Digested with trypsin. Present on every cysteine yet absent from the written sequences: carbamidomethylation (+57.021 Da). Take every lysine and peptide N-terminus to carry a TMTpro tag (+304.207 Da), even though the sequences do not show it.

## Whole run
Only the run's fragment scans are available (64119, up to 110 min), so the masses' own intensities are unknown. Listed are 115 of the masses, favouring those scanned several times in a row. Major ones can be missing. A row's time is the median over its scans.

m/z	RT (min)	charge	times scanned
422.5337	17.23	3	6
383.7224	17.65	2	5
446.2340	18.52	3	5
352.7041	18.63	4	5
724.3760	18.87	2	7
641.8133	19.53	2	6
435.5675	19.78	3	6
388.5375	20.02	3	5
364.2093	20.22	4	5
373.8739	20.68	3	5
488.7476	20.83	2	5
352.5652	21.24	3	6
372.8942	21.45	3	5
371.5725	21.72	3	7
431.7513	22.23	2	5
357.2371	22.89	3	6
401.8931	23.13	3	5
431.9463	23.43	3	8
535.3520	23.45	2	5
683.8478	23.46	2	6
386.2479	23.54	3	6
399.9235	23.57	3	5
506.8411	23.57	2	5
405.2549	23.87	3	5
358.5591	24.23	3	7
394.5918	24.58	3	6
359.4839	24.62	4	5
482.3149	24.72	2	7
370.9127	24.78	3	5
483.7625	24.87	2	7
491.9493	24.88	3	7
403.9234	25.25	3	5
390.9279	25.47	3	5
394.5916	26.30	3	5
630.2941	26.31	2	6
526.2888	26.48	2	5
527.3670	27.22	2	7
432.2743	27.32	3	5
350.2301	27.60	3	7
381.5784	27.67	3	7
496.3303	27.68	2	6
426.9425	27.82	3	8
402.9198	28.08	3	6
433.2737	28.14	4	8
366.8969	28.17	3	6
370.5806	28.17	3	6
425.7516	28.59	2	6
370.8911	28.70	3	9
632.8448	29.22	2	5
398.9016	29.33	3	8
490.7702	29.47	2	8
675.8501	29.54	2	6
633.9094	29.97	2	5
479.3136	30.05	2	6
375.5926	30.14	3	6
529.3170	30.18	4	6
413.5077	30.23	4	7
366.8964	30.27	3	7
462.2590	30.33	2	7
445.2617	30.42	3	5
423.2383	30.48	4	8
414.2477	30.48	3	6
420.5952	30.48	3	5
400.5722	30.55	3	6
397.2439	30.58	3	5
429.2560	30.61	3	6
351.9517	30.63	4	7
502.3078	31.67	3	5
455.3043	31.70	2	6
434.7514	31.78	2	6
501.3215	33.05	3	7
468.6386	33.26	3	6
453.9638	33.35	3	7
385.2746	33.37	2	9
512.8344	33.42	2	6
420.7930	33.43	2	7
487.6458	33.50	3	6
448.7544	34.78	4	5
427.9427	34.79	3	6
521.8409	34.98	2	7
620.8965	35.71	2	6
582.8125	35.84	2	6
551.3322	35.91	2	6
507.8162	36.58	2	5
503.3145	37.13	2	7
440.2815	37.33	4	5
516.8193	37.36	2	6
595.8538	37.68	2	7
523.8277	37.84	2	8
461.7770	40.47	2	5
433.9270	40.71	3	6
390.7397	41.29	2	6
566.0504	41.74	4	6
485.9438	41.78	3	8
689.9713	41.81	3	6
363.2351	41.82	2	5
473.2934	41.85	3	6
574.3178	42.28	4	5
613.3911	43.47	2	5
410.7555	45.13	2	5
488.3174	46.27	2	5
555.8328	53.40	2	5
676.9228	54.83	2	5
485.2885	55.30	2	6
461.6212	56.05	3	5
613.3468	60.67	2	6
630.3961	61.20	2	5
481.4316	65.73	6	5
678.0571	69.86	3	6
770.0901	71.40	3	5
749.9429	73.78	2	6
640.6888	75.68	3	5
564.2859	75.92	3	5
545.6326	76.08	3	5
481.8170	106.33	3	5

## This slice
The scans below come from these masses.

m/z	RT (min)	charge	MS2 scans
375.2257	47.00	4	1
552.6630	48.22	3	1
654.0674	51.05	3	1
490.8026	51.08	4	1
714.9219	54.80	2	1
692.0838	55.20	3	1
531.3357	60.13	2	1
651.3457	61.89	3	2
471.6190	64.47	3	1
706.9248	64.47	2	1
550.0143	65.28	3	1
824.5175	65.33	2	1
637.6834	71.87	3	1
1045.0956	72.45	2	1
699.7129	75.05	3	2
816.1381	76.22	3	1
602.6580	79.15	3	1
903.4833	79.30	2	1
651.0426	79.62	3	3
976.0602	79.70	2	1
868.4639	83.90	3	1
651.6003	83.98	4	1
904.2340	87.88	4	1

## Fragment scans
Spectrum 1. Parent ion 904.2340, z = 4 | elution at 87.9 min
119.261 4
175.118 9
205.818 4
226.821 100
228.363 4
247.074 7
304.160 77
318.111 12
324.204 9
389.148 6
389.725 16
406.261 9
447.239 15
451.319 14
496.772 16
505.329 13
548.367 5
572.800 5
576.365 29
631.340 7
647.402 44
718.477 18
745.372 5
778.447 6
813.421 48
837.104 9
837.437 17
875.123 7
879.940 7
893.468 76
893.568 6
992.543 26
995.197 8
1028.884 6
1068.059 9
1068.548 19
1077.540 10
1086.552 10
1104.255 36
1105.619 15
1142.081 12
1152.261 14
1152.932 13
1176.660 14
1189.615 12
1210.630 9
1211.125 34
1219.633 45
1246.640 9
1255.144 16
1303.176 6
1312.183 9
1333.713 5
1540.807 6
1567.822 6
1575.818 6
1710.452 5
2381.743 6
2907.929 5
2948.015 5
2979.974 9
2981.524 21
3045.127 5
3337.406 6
Interpreted peaks: 175.118 -> y1+ | 304.160 -> y2+ | 631.340 -> y5+ | 572.800 -> y9++ | 879.940 -> y15++ | 1219.633 -> y22++ | 813.421 -> y22+++ | 1255.144 -> y23++ | 837.104 -> y23+++ | 406.261 -> b1+ | 505.329 -> b2+ | 576.365 -> b3+ | 647.402 -> b4+ | 778.447 -> b5+ | 893.468 -> b6+ | 992.543 -> b7+ | 1105.619 -> b8+ | 1176.660 -> b9+ | 995.197 -> b26+++ | 1104.255 -> b29+++ | 1077.540 -> y19-NH3++ | 1210.630 -> y22-H2O++ | 1211.125 -> y22-NH3++ | 1246.640 -> y23-NH3++ | 1303.176 -> y24-NH3++ | 548.367 -> a3+ | 247.074 -> internal-MD | 318.111 -> internal-AMD | 389.148 -> internal-AAMD | 837.437 -> y23+++ isotope
Peptide matches:
1. TVAAMDVLAPGIGEIIGGSQREERLDVLDER - 90%

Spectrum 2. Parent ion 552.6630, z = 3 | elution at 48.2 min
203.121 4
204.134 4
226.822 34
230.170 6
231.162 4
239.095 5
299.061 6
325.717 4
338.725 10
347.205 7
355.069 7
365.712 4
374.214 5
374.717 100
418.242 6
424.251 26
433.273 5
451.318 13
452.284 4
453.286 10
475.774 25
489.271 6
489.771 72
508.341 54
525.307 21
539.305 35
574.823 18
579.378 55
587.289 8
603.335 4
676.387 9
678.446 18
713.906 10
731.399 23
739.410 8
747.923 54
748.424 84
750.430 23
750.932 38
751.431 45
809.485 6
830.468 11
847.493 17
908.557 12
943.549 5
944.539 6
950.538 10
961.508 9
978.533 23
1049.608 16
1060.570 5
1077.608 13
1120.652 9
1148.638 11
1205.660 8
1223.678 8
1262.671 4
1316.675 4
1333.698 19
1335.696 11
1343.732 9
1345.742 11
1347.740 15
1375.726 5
Interpreted peaks: 451.318 -> y1+ | 508.341 -> y2+ | 579.378 -> y3+ | 678.446 -> y4+ | 809.485 -> y5+ | 908.557 -> y6+ | 231.162 -> b1++ | 748.424 -> b4+ | 374.717 -> b4++ | 847.493 -> b5+ | 424.251 -> b5++ | 978.533 -> b6+ | 489.771 -> b6++ | 1077.608 -> b7+ | 539.305 -> b7++ | 1148.638 -> b8+ | 574.823 -> b8++ | 1205.660 -> b9+ | 603.335 -> b9++ | 731.399 -> b4-NH3+ | 365.712 -> b4-H2O++ | 830.468 -> b5-NH3+ | 961.508 -> b6-NH3+ | 1060.570 -> b7-NH3+ | 950.538 -> a6+ | 1049.608 -> a7+ | 1120.652 -> a8+
Peptide matches:
1. RATDVMVAGK - 99%

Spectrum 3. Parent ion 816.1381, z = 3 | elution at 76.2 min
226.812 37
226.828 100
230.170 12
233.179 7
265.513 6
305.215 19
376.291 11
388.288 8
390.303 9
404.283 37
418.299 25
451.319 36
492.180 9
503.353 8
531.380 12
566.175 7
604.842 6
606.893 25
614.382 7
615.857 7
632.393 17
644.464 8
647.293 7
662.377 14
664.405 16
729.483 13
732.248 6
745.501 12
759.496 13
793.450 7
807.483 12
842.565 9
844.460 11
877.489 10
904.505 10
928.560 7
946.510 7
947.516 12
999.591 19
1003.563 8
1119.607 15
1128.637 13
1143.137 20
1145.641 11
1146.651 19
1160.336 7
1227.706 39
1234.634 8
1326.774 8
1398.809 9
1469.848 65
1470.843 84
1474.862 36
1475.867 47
Interpreted peaks: 451.319 -> y1+ | 606.893 -> y5++ | 664.405 -> y6++ | 844.460 -> y9++ | 418.299 -> b1+ | 531.380 -> b2+ | 644.464 -> b3+ | 759.496 -> b4+ | 1119.607 -> b7+ | 1234.634 -> b8+ | 390.303 -> a1+ | 305.215 -> intact tag
Peptide matches:
1. ILLDNMDN(deam)DTLKK - 99%

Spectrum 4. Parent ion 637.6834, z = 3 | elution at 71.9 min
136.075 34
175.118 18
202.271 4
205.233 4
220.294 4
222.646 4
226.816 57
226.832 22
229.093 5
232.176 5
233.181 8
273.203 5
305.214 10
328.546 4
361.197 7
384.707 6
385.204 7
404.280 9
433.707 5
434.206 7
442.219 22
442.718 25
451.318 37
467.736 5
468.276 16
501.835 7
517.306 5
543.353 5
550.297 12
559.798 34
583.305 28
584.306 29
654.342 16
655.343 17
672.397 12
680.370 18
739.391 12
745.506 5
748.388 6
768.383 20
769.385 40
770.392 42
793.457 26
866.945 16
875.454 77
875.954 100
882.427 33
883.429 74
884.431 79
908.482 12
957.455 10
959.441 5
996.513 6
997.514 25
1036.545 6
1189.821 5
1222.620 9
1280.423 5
Interpreted peaks: 175.118 -> y1+ | 517.306 -> y4+ | 680.370 -> y5+ | 793.457 -> y6+ | 908.482 -> y7+ | 1036.545 -> y8+ | 1222.620 -> y9+ | 404.280 -> b1+ | 559.798 -> b6++ | 748.388 -> b9++ | 543.353 -> b2-NH3+ | 672.397 -> b3-NH3+ | 739.391 -> b9-H2O++ | 136.075 -> imm(Y) | 305.214 -> intact tag
Peptide matches:
1. VREWQDIYTQLR - 99%

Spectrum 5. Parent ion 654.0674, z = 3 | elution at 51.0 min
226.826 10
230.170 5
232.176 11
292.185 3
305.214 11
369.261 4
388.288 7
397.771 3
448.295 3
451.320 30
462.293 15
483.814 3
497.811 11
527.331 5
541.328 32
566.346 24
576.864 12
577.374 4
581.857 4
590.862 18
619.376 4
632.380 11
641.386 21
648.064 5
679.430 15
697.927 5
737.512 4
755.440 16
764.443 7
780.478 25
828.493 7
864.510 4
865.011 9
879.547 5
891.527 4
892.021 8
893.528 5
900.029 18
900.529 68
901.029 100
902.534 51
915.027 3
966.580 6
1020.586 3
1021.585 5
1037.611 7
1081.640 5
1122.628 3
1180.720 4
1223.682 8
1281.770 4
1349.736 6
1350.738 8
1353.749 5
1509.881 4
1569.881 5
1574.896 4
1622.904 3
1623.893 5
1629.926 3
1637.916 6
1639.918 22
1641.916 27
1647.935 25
Interpreted peaks: 451.320 -> y1+ | 566.346 -> y2+ | 679.430 -> y3+ | 780.478 -> y4+ | 879.547 -> y5+ | 966.580 -> y6+ | 1037.611 -> y7+ | 1223.682 -> y9+ | 737.512 -> b1+ | 369.261 -> b1++ | 397.771 -> b2++ | 462.293 -> b3++ | 497.811 -> b4++ | 1081.640 -> b5+ | 541.328 -> b5++ | 1180.720 -> b6+ | 590.862 -> b6++ | 1281.770 -> b7+ | 641.386 -> b7++ | 697.927 -> b8++ | 1509.881 -> b9+ | 755.440 -> b9++ | 1020.586 -> y7-NH3+ | 581.857 -> b6-H2O++ | 632.380 -> b7-H2O++ | 648.064 -> prec-H2O+++ | 305.214 -> intact tag
Peptide matches:
1. KGEASVTIDK - 99%

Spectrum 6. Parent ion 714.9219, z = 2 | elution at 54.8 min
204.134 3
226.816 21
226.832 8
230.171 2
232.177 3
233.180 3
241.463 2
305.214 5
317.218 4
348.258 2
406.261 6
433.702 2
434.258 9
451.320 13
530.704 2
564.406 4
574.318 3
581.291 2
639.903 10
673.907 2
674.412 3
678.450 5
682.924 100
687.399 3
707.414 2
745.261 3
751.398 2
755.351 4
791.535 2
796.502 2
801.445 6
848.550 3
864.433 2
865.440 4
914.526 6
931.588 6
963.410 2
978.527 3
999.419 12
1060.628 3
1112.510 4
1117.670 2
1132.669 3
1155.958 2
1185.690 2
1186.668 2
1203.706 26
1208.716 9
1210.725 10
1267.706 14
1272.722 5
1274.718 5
Interpreted peaks: 451.320 -> y1+ | 564.406 -> y2+ | 678.450 -> y3+ | 791.535 -> y4+ | 848.550 -> y5+ | 434.258 -> b1+ | 581.291 -> b2+ | 751.398 -> b4+ | 865.440 -> b5+ | 978.527 -> b6+ | 931.588 -> y6-CH4SO+ | 574.318 -> b3-CH4SO+ | 687.399 -> b4-CH4SO+ | 801.445 -> b5-CH4SO+ | 914.526 -> b6-CH4SO+ | 406.261 -> a1+ | 682.924 -> prec-CH4SO++ | 305.214 -> intact tag
Peptide matches:
1. EM(ox)GLNIK - 90%

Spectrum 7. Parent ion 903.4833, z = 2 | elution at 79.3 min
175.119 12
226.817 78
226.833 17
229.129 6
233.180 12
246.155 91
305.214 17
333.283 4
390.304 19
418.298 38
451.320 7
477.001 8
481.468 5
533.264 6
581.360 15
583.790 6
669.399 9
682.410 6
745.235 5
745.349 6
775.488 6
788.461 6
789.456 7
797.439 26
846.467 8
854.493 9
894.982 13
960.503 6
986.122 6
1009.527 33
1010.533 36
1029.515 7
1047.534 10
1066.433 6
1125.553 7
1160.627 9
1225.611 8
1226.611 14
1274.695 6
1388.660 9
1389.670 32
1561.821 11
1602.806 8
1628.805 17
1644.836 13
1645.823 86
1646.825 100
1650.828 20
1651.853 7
Interpreted peaks: 175.119 -> y1+ | 246.155 -> y2+ | 533.264 -> y5+ | 846.467 -> y8+ | 1009.527 -> y9+ | 1225.611 -> y11+ | 1388.660 -> y12+ | 418.298 -> b1+ | 581.360 -> b2+ | 682.410 -> b3+ | 797.439 -> b4+ | 960.503 -> b5+ | 1047.534 -> b6+ | 1160.627 -> b7+ | 229.129 -> y2-NH3+ | 1029.515 -> b6-H2O+ | 390.304 -> a1+ | 894.982 -> prec-NH3++ | 305.214 -> intact tag | 1010.533 -> y9+ isotope
Peptide matches:
1. LYTDYSLLTADAR - 99%

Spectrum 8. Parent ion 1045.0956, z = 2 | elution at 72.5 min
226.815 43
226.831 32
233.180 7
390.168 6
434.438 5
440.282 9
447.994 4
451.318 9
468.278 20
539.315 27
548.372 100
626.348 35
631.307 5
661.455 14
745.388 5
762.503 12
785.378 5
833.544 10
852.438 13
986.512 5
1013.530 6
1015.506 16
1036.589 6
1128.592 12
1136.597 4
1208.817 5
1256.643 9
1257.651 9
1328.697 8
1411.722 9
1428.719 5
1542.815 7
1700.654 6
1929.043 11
Interpreted peaks: 451.318 -> y1+ | 548.372 -> y2+ | 661.455 -> y3+ | 762.503 -> y4+ | 833.544 -> y5+ | 468.278 -> b1+ | 539.315 -> b2+ | 626.348 -> b3+ | 852.438 -> b5+ | 1015.506 -> b6+ | 1128.592 -> b7+ | 1256.643 -> b8+ | 1428.719 -> b10+ | 1411.722 -> b10-NH3+ | 440.282 -> a1+ | 1036.589 -> prec-NH3++ | 390.168 -> internal-PEY | 631.307 -> internal-PEYIQ | 1257.651 -> b8+ isotope
Peptide matches:
1. YASPEYIQATLPK - 99%

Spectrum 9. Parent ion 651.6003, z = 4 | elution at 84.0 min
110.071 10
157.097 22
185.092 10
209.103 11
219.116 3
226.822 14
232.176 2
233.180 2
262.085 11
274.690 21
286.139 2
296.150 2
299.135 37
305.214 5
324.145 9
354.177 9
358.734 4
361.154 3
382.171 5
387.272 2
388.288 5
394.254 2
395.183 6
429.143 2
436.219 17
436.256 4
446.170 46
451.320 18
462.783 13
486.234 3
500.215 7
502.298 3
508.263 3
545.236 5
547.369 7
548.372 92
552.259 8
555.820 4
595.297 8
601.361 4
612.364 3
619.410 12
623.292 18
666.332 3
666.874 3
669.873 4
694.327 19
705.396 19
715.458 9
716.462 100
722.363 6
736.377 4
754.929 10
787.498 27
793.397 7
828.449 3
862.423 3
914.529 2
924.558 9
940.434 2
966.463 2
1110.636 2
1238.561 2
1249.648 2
Interpreted peaks: 387.272 -> y3+ | 502.298 -> y4+ | 601.361 -> y5+ | 914.529 -> y8+ | 436.256 -> b1+ | 736.377 -> b3+ | 305.214 -> intact tag
Peptide matches:
1. MWNYKNEDEALVDVLR - 90%

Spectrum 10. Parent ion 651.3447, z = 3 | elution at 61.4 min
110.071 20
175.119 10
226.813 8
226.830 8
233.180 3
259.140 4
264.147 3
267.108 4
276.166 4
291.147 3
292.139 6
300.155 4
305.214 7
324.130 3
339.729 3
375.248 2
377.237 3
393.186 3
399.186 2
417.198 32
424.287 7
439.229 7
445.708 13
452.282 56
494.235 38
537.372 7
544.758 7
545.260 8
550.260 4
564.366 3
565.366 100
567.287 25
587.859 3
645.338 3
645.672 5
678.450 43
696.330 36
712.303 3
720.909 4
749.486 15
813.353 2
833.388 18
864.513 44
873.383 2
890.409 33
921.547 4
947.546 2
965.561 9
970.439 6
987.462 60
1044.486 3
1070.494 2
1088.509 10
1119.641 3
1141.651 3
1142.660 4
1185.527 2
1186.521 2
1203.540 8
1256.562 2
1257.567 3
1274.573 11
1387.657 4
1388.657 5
Interpreted peaks: 175.119 -> y1+ | 276.166 -> y2+ | 439.229 -> y3+ | 567.287 -> y4+ | 696.330 -> y5+ | 833.388 -> y6+ | 417.198 -> y6++ | 890.409 -> y7+ | 445.708 -> y7++ | 987.462 -> y8+ | 494.235 -> y8++ | 1088.509 -> y9+ | 544.758 -> y9++ | 1203.540 -> y10+ | 1274.573 -> y11+ | 1387.657 -> y12+ | 452.282 -> b1+ | 565.366 -> b2+ | 678.450 -> b3+ | 749.486 -> b4+ | 864.513 -> b5+ | 965.561 -> b6+ | 1119.641 -> b8+ | 259.140 -> y2-NH3+ | 550.260 -> y4-NH3+ | 873.383 -> y7-NH3+ | 970.439 -> y8-NH3+ | 1070.494 -> y9-H2O+ | 1185.527 -> y10-H2O+ | 1256.562 -> y11-H2O+ | 947.546 -> b6-H2O+ | 424.287 -> a1+ | 537.372 -> a2+ | 645.338 -> prec-H2O+++ | 645.672 -> prec-NH3+++ | 267.108 -> internal-HE | 292.139 -> internal-PGH | 300.155 -> internal-IAD | 324.130 -> internal-GHE | 393.186 -> internal-TPGH | 712.303 -> internal-PGHEQY | 110.071 -> imm(H) | 305.214 -> intact tag | 545.260 -> y9++ isotope | 1186.521 -> y10-H2O+ isotope | 1257.567 -> y11-H2O+ isotope | 1388.657 -> y12+ isotope
Peptide matches:
1. FIIADTPGHEQYTR - 99%

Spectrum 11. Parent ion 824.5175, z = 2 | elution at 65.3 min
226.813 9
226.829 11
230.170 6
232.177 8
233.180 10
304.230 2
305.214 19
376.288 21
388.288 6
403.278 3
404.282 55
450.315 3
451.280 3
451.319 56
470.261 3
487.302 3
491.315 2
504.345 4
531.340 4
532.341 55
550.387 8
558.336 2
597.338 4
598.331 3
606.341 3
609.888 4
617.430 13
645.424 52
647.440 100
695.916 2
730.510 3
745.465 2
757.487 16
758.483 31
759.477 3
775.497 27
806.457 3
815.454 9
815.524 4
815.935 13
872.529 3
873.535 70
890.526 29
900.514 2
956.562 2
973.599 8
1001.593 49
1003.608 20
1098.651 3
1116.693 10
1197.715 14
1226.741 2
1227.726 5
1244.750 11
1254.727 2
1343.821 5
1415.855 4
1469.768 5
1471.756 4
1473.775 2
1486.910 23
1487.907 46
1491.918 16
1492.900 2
Interpreted peaks: 451.319 -> y1+ | 550.387 -> y2+ | 647.440 -> y3+ | 775.497 -> y4+ | 890.526 -> y5+ | 1003.608 -> y6+ | 1116.693 -> y7+ | 1244.750 -> y8+ | 404.282 -> b1+ | 532.341 -> b2+ | 645.424 -> b3+ | 873.535 -> b5+ | 1001.593 -> b6+ | 1098.651 -> b7+ | 1197.715 -> b8+ | 757.487 -> y4-H2O+ | 1226.741 -> y8-H2O+ | 1227.726 -> y8-NH3+ | 376.288 -> a1+ | 504.345 -> a2+ | 617.430 -> a3+ | 973.599 -> a6+ | 470.261 -> internal-QIID | 305.214 -> intact tag
Peptide matches:
1. VQIIDQPVK - 99%

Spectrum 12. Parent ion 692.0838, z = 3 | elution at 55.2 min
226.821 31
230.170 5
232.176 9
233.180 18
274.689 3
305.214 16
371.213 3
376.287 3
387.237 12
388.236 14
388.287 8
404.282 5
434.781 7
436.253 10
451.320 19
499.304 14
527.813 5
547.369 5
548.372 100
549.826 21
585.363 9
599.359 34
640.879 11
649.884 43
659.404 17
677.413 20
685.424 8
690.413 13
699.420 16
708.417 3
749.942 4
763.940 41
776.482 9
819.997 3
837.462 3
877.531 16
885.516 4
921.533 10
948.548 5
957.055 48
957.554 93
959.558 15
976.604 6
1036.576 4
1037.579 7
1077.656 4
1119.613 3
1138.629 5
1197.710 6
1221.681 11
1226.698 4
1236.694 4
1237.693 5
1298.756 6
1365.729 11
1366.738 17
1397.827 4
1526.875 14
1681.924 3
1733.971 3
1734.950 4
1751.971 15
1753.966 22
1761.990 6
Interpreted peaks: 451.320 -> y1+ | 548.372 -> y2+ | 274.689 -> y2++ | 677.413 -> y3+ | 776.482 -> y4+ | 877.531 -> y5+ | 976.604 -> y6+ | 1077.656 -> y7+ | 819.997 -> y9++ | 436.253 -> b1+ | 434.781 -> b2++ | 499.304 -> b3++ | 549.826 -> b4++ | 1197.710 -> b5+ | 599.359 -> b5++ | 1298.756 -> b6+ | 649.884 -> b6++ | 1397.827 -> b7+ | 699.420 -> b7++ | 1526.875 -> b8+ | 763.940 -> b8++ | 659.404 -> y3-H2O+ | 640.879 -> b6-H2O++ | 690.413 -> b7-H2O++ | 305.214 -> intact tag
Peptide matches:
1. MKETVTVEPK - 99%

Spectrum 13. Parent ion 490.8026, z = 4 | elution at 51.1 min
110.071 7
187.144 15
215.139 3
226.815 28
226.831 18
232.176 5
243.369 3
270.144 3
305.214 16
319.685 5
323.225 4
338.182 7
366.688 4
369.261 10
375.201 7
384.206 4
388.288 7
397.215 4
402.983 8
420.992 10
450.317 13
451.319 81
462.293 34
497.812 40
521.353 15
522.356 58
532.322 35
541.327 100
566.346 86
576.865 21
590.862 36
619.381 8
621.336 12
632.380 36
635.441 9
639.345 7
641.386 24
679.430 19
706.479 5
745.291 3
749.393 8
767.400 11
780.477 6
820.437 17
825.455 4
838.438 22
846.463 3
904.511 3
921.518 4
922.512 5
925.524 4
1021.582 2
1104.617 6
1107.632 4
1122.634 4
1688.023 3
Same neutral mass as scan 5, at another charge and at about the same time. Shared peaks include scan 5's b4++, b5++, b6++, b7++, y1+, y2+, y3+ and y4+.
Interpreted peaks: 451.319 -> y1+ | 566.346 -> y2+ | 679.430 -> y3+ | 780.477 -> y4+ | 369.261 -> b1++ | 462.293 -> b3++ | 497.812 -> b4++ | 541.327 -> b5++ | 590.862 -> b6++ | 641.386 -> b7++ | 532.322 -> b5-H2O++ | 632.380 -> b7-H2O++ | 187.144 -> internal-TI-CO | 215.139 -> internal-TI | 305.214 -> intact tag
Peptide matches:
1. KGEASVTIDK - 99%

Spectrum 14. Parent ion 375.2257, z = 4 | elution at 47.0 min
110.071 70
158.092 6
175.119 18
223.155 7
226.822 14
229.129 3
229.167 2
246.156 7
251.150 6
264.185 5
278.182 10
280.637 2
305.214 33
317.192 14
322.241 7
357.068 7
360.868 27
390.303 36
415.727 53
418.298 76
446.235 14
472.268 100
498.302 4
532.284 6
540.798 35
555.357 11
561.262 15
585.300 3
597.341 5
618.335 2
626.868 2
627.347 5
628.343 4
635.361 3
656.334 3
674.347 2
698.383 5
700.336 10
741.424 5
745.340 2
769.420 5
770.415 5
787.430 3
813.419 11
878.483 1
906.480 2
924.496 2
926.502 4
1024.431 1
Interpreted peaks: 175.119 -> y1+ | 246.156 -> y2+ | 317.192 -> y3+ | 446.235 -> y4+ | 561.262 -> y5+ | 415.727 -> y7++ | 472.268 -> y8++ | 540.798 -> y9++ | 360.868 -> y9+++ | 418.298 -> b1+ | 555.357 -> b2+ | 278.182 -> b2++ | 626.868 -> b8++ | 158.092 -> y1-NH3+ | 229.129 -> y2-NH3+ | 700.336 -> y6-NH3+ | 813.419 -> y7-NH3+ | 926.502 -> y8-NH3+ | 532.284 -> y9-NH3++ | 390.303 -> a1+ | 223.155 -> internal-HL-CO | 251.150 -> internal-HL | 498.302 -> internal-LLRD | 110.071 -> imm(H) | 305.214 -> intact tag
Peptide matches:
1. IHLLRDEAAR - 99%

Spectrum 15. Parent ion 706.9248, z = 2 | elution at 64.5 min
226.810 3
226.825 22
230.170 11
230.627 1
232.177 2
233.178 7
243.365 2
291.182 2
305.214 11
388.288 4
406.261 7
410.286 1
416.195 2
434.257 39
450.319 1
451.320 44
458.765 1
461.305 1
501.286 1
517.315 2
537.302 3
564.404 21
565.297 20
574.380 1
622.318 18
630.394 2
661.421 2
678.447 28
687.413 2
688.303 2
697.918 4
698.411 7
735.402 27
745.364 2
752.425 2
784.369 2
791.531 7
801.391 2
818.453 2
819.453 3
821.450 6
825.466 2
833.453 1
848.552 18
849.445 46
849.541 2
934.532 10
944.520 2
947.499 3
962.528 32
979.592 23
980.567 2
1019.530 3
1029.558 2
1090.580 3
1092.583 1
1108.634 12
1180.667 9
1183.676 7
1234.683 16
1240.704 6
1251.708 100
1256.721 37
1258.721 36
Against scan 6, this peptide measures about 15.99 Da lighter. Shared peaks include that scan's b1+, y1+, y2+, y3+, y4+ and y5+. Moved by the same mass: scan 6's b2+ to 565.297, b4+ to 735.402, b5+ to 849.445, b6+ to 962.528.
Interpreted peaks: 451.320 -> y1+ | 564.404 -> y2+ | 678.447 -> y3+ | 791.531 -> y4+ | 848.552 -> y5+ | 979.592 -> y6+ | 434.257 -> b1+ | 565.297 -> b2+ | 622.318 -> b3+ | 735.402 -> b4+ | 849.445 -> b5+ | 962.528 -> b6+ | 661.421 -> y3-NH3+ | 944.520 -> b6-H2O+ | 406.261 -> a1+ | 537.302 -> a2+ | 821.450 -> a5+ | 934.532 -> a6+ | 697.918 -> prec-H2O++ | 698.411 -> prec-NH3++ | 416.195 -> internal-MGLN | 305.214 -> intact tag
Peptide matches:
1. EMGLNIK - 99%

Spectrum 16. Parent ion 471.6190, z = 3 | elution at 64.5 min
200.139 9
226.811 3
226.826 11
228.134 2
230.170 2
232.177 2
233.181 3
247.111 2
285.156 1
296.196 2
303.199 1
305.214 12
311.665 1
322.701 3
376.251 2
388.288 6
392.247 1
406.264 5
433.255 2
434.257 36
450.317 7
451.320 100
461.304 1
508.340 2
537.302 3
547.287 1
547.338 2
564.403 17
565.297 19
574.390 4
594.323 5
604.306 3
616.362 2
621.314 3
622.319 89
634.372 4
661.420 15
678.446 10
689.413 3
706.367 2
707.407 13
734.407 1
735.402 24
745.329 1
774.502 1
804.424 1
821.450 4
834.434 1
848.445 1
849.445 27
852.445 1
Same neutral mass as scan 15, at another charge and at about the same time. Shared peaks include scan 15's b1+, b2+, b3+, b4+, b5+, y1+, y2+ and y3+.
Interpreted peaks: 451.320 -> y1+ | 564.403 -> y2+ | 678.446 -> y3+ | 434.257 -> b1+ | 565.297 -> b2+ | 622.319 -> b3+ | 735.402 -> b4+ | 849.445 -> b5+ | 661.420 -> y3-NH3+ | 774.502 -> y4-NH3+ | 547.287 -> b2-H2O+ | 604.306 -> b3-H2O+ | 406.264 -> a1+ | 537.302 -> a2+ | 594.323 -> a3+ | 707.407 -> a4+ | 821.450 -> a5+ | 200.139 -> internal-LN-CO | 228.134 -> internal-LN | 285.156 -> internal-GLN | 305.214 -> intact tag
Peptide matches:
1. EMGLNIK - 99%

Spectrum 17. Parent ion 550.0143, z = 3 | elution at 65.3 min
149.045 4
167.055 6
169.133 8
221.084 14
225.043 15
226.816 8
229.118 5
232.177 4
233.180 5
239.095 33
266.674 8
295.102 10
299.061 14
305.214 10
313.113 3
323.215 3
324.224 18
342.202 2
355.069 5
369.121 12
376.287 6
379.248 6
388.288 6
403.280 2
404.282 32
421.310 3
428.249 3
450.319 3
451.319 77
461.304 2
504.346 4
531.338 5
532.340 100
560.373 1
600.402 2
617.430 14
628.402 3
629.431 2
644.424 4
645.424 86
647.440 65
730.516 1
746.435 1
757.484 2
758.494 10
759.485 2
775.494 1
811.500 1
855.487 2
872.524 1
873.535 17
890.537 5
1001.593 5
Same neutral mass as scan 11, in a different charge state and at about the same time. Recurring here: that scan's b1+, b2+, b3+, b5+, b6+, y1+, y3+ and y4+.
Interpreted peaks: 451.319 -> y1+ | 647.440 -> y3+ | 324.224 -> y3++ | 775.494 -> y4+ | 404.282 -> b1+ | 532.340 -> b2+ | 645.424 -> b3+ | 873.535 -> b5+ | 1001.593 -> b6+ | 629.431 -> y3-H2O+ | 757.484 -> y4-H2O+ | 628.402 -> b3-NH3+ | 376.287 -> a1+ | 504.346 -> a2+ | 617.430 -> a3+ | 229.118 -> internal-ID | 342.202 -> internal-IID | 305.214 -> intact tag
Peptide matches:
1. VQIIDQPVK - 99%

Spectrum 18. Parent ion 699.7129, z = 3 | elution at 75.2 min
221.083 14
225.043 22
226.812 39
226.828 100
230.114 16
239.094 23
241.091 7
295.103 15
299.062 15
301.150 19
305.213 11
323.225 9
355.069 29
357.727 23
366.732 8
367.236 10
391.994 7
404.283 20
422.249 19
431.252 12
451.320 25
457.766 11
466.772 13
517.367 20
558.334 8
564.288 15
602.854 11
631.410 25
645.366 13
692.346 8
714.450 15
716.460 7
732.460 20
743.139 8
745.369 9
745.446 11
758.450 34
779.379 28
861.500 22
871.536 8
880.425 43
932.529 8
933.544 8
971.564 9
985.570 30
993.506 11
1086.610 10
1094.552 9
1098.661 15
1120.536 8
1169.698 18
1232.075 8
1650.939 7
Interpreted peaks: 564.288 -> y4+ | 692.346 -> y5+ | 779.379 -> y6+ | 880.425 -> y7+ | 993.506 -> y8+ | 1094.552 -> y9+ | 404.283 -> b1+ | 517.367 -> b2+ | 631.410 -> b3+ | 732.460 -> b4+ | 861.500 -> b5+ | 932.529 -> b6+ | 714.450 -> b4-H2O+ | 985.570 -> b7-H2O+ | 1086.610 -> b8-H2O+ | 305.213 -> intact tag
Peptide matches:
1. VLNTEAATLTSQFNQR - 99%

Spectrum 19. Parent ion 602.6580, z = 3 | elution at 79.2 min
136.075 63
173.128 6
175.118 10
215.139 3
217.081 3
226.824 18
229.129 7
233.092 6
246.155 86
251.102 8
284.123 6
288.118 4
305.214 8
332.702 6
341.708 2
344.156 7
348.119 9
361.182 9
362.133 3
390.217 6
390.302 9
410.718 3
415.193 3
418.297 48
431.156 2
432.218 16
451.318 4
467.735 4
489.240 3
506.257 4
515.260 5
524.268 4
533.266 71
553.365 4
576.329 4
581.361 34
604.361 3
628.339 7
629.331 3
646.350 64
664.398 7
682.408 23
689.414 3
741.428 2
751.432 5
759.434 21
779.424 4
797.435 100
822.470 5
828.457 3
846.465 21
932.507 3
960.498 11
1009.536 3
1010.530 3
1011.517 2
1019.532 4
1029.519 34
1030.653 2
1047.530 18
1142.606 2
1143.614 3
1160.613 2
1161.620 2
The same neutral mass as scan 7, in a different charge state and at about the same time. The peaks in common include scan 7's b5+, b6+, b7+, y1+, y2+, y5+, y8+ and y9+.
Interpreted peaks: 175.118 -> y1+ | 246.155 -> y2+ | 361.182 -> y3+ | 432.218 -> y4+ | 533.266 -> y5+ | 646.350 -> y6+ | 759.434 -> y7+ | 846.465 -> y8+ | 1009.536 -> y9+ | 418.297 -> b1+ | 581.361 -> b2+ | 682.408 -> b3+ | 797.435 -> b4+ | 960.498 -> b5+ | 1047.530 -> b6+ | 1160.613 -> b7+ | 229.129 -> y2-NH3+ | 344.156 -> y3-NH3+ | 415.193 -> y4-NH3+ | 515.260 -> y5-H2O+ | 628.339 -> y6-H2O+ | 741.428 -> y7-H2O+ | 828.457 -> y8-H2O+ | 664.398 -> b3-H2O+ | 779.424 -> b4-H2O+ | 1029.519 -> b6-H2O+ | 1142.606 -> b7-H2O+ | 390.302 -> a1+ | 553.365 -> a2+ | 932.507 -> a5+ | 1019.532 -> a6+ | 215.139 -> internal-LT | 217.081 -> internal-TD | 233.092 -> internal-YS-H2O | 251.102 -> internal-YS | 288.118 -> internal-TAD | 136.075 -> imm(Y) | 305.214 -> intact tag | 1143.614 -> b7-H2O+ isotope | 1161.620 -> b7+ isotope
Peptide matches:
1. LYTDYSLLTADAR - 99%

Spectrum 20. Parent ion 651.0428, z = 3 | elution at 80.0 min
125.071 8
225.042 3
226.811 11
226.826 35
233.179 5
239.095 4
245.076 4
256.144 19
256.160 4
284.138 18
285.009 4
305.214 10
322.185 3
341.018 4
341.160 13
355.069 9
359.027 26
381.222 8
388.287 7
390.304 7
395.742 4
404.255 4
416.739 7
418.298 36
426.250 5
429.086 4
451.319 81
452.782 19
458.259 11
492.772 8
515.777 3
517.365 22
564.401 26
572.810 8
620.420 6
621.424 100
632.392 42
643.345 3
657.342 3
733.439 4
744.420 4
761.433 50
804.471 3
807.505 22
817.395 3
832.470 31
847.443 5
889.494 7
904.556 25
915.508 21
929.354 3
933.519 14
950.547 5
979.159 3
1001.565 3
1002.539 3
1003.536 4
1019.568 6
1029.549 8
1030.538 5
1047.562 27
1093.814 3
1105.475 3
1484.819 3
Interpreted peaks: 451.319 -> y1+ | 564.401 -> y2+ | 621.424 -> y3+ | 807.505 -> y4+ | 404.255 -> y4++ | 904.556 -> y5+ | 452.782 -> y5++ | 418.298 -> b1+ | 517.365 -> b2+ | 632.392 -> b3+ | 761.433 -> b4+ | 832.470 -> b5+ | 933.519 -> b6+ | 1047.562 -> b7+ | 395.742 -> y4-NH3++ | 1001.565 -> y6-NH3+ | 915.508 -> b6-H2O+ | 1029.549 -> b7-H2O+ | 1030.538 -> b7-NH3+ | 390.304 -> a1+ | 733.439 -> a4+ | 804.471 -> a5+ | 1019.568 -> a7+ | 245.076 -> internal-DE | 256.144 -> internal-PW-CO | 284.138 -> internal-PW | 341.160 -> internal-PWG | 305.214 -> intact tag
Peptide matches:
1. IVDEATNPWGIK - 99%

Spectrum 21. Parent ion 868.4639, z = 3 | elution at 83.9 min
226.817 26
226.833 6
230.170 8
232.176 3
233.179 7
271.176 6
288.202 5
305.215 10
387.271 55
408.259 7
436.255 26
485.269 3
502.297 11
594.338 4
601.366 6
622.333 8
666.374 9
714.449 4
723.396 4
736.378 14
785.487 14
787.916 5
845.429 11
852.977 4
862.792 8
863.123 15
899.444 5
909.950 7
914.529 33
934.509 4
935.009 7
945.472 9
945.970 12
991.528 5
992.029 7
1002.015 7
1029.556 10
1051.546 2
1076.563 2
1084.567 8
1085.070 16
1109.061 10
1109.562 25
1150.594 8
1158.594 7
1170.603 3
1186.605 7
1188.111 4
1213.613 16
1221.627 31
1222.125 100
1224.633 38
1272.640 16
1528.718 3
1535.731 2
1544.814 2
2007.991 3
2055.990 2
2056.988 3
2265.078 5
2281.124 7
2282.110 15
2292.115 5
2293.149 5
Same neutral mass as scan 9, in a different charge state and at about the same time. The peaks in common include that scan's b1+, b3+, y3+, y4+, y5+ and y8+.
Interpreted peaks: 288.202 -> y2+ | 387.271 -> y3+ | 502.297 -> y4+ | 601.366 -> y5+ | 714.449 -> y6+ | 785.487 -> y7+ | 914.529 -> y8+ | 1029.556 -> y9+ | 1158.594 -> y10+ | 1272.640 -> y11+ | 852.977 -> y12++ | 934.509 -> y13++ | 991.528 -> y14++ | 1084.567 -> y15++ | 436.255 -> b1+ | 622.333 -> b2+ | 736.378 -> b3+ | 899.444 -> b4+ | 666.374 -> b5++ | 723.396 -> b6++ | 787.916 -> b7++ | 845.429 -> b8++ | 909.950 -> b9++ | 945.472 -> b10++ | 1002.015 -> b11++ | 1051.546 -> b12++ | 1109.061 -> b13++ | 271.176 -> y2-NH3+ | 485.269 -> y4-NH3+ | 408.259 -> a1+ | 594.338 -> a2+ | 862.792 -> prec-NH3+++ | 305.215 -> intact tag | 863.123 -> prec-NH3+++ isotope | 935.009 -> y13++ isotope | 945.970 -> b10++ isotope | 992.029 -> y14++ isotope | 1085.070 -> y15++ isotope | 1109.562 -> b13++ isotope
Peptide matches:
1. MWNYKNEDEALVDVLR - 99%

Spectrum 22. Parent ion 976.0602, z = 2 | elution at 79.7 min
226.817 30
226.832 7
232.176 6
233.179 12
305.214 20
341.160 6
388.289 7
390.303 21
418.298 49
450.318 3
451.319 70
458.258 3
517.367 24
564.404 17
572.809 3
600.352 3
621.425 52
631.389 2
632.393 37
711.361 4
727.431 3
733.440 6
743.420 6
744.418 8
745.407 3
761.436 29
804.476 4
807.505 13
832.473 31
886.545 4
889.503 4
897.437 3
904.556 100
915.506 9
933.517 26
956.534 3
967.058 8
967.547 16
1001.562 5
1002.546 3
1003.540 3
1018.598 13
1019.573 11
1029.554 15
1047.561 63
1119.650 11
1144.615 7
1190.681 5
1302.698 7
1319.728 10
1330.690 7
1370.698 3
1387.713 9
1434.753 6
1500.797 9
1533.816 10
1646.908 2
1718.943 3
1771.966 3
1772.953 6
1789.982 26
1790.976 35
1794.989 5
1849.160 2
The same neutral mass as scan 20, in a different charge state and at about the same time. Shared peaks include scan 20's b5+, b6+, b7+, y1+, y2+, y3+, y4+ and y5+.
Interpreted peaks: 451.319 -> y1+ | 564.404 -> y2+ | 621.425 -> y3+ | 807.505 -> y4+ | 904.556 -> y5+ | 1018.598 -> y6+ | 1119.650 -> y7+ | 1190.681 -> y8+ | 1319.728 -> y9+ | 1434.753 -> y10+ | 1533.816 -> y11+ | 418.298 -> b1+ | 517.367 -> b2+ | 632.393 -> b3+ | 761.436 -> b4+ | 832.473 -> b5+ | 933.517 -> b6+ | 1047.561 -> b7+ | 1144.615 -> b8+ | 1330.690 -> b9+ | 1387.713 -> b10+ | 1500.797 -> b11+ | 1302.698 -> y9-NH3+ | 743.420 -> b4-H2O+ | 915.506 -> b6-H2O+ | 1029.554 -> b7-H2O+ | 1370.698 -> b10-NH3+ | 390.303 -> a1+ | 733.440 -> a4+ | 804.476 -> a5+ | 1019.573 -> a7+ | 967.058 -> prec-H2O++ | 967.547 -> prec-NH3++ | 341.160 -> internal-PWG | 305.214 -> intact tag
Peptide matches:
1. IVDEATNPWGIK - 99%
Further peaks fit a co-eluting peptide: QYDWVTQFEK (2+, m/z 976.52): 711.361 -> b3+ | 727.431 -> y3+ | 897.437 -> b4+ | 956.534 -> y5+

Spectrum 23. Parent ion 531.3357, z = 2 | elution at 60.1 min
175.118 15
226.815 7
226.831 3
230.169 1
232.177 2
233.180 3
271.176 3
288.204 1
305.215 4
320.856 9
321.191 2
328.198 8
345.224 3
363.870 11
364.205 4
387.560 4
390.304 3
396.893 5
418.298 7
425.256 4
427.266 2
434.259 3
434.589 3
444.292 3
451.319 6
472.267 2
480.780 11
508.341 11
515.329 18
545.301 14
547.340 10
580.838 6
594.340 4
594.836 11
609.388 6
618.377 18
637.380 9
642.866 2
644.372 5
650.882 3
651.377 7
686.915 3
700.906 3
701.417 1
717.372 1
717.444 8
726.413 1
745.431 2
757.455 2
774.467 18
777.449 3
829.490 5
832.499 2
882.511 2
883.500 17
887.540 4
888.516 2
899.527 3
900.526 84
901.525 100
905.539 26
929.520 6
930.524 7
Interpreted peaks: 175.118 -> y1+ | 288.204 -> y2+ | 345.224 -> y3+ | 444.292 -> y4+ | 515.329 -> y5+ | 644.372 -> y6+ | 418.298 -> b1+ | 547.340 -> b2+ | 618.377 -> b3+ | 717.444 -> b4+ | 774.467 -> b5+ | 271.176 -> y2-NH3+ | 328.198 -> y3-NH3+ | 427.266 -> y4-NH3+ | 390.304 -> a1+ | 305.215 -> intact tag
Peptide matches:
1. LEAVGLR - 99%

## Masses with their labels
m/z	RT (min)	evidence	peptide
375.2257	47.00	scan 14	IHLLRDEAAR
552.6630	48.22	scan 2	RATDVMVAGK
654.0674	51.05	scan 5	KGEASVTIDK
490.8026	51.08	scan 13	KGEASVTIDK
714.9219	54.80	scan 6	EM(ox)GLNIK
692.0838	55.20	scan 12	MKETVTVEPK
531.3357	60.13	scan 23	LEAVGLR
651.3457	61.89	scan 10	FIIADTPGHEQYTR
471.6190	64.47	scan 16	EMGLNIK
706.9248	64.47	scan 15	EMGLNIK
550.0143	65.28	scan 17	VQIIDQPVK
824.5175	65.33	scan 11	VQIIDQPVK
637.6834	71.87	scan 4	VREWQDIYTQLR
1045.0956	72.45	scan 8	YASPEYIQATLPK
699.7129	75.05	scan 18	VLNTEAATLTSQFNQR
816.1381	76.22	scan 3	ILLDNMDN(deam)DTLKK
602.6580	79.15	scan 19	LYTDYSLLTADAR
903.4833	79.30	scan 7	LYTDYSLLTADAR
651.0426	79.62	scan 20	IVDEATNPWGIK
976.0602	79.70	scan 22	IVDEATNPWGIK
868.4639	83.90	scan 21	MWNYKNEDEALVDVLR
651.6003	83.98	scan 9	MWNYKNEDEALVDVLR
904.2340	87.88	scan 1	TVAAMDVLAPGIGEIIGGSQREERLDVLDER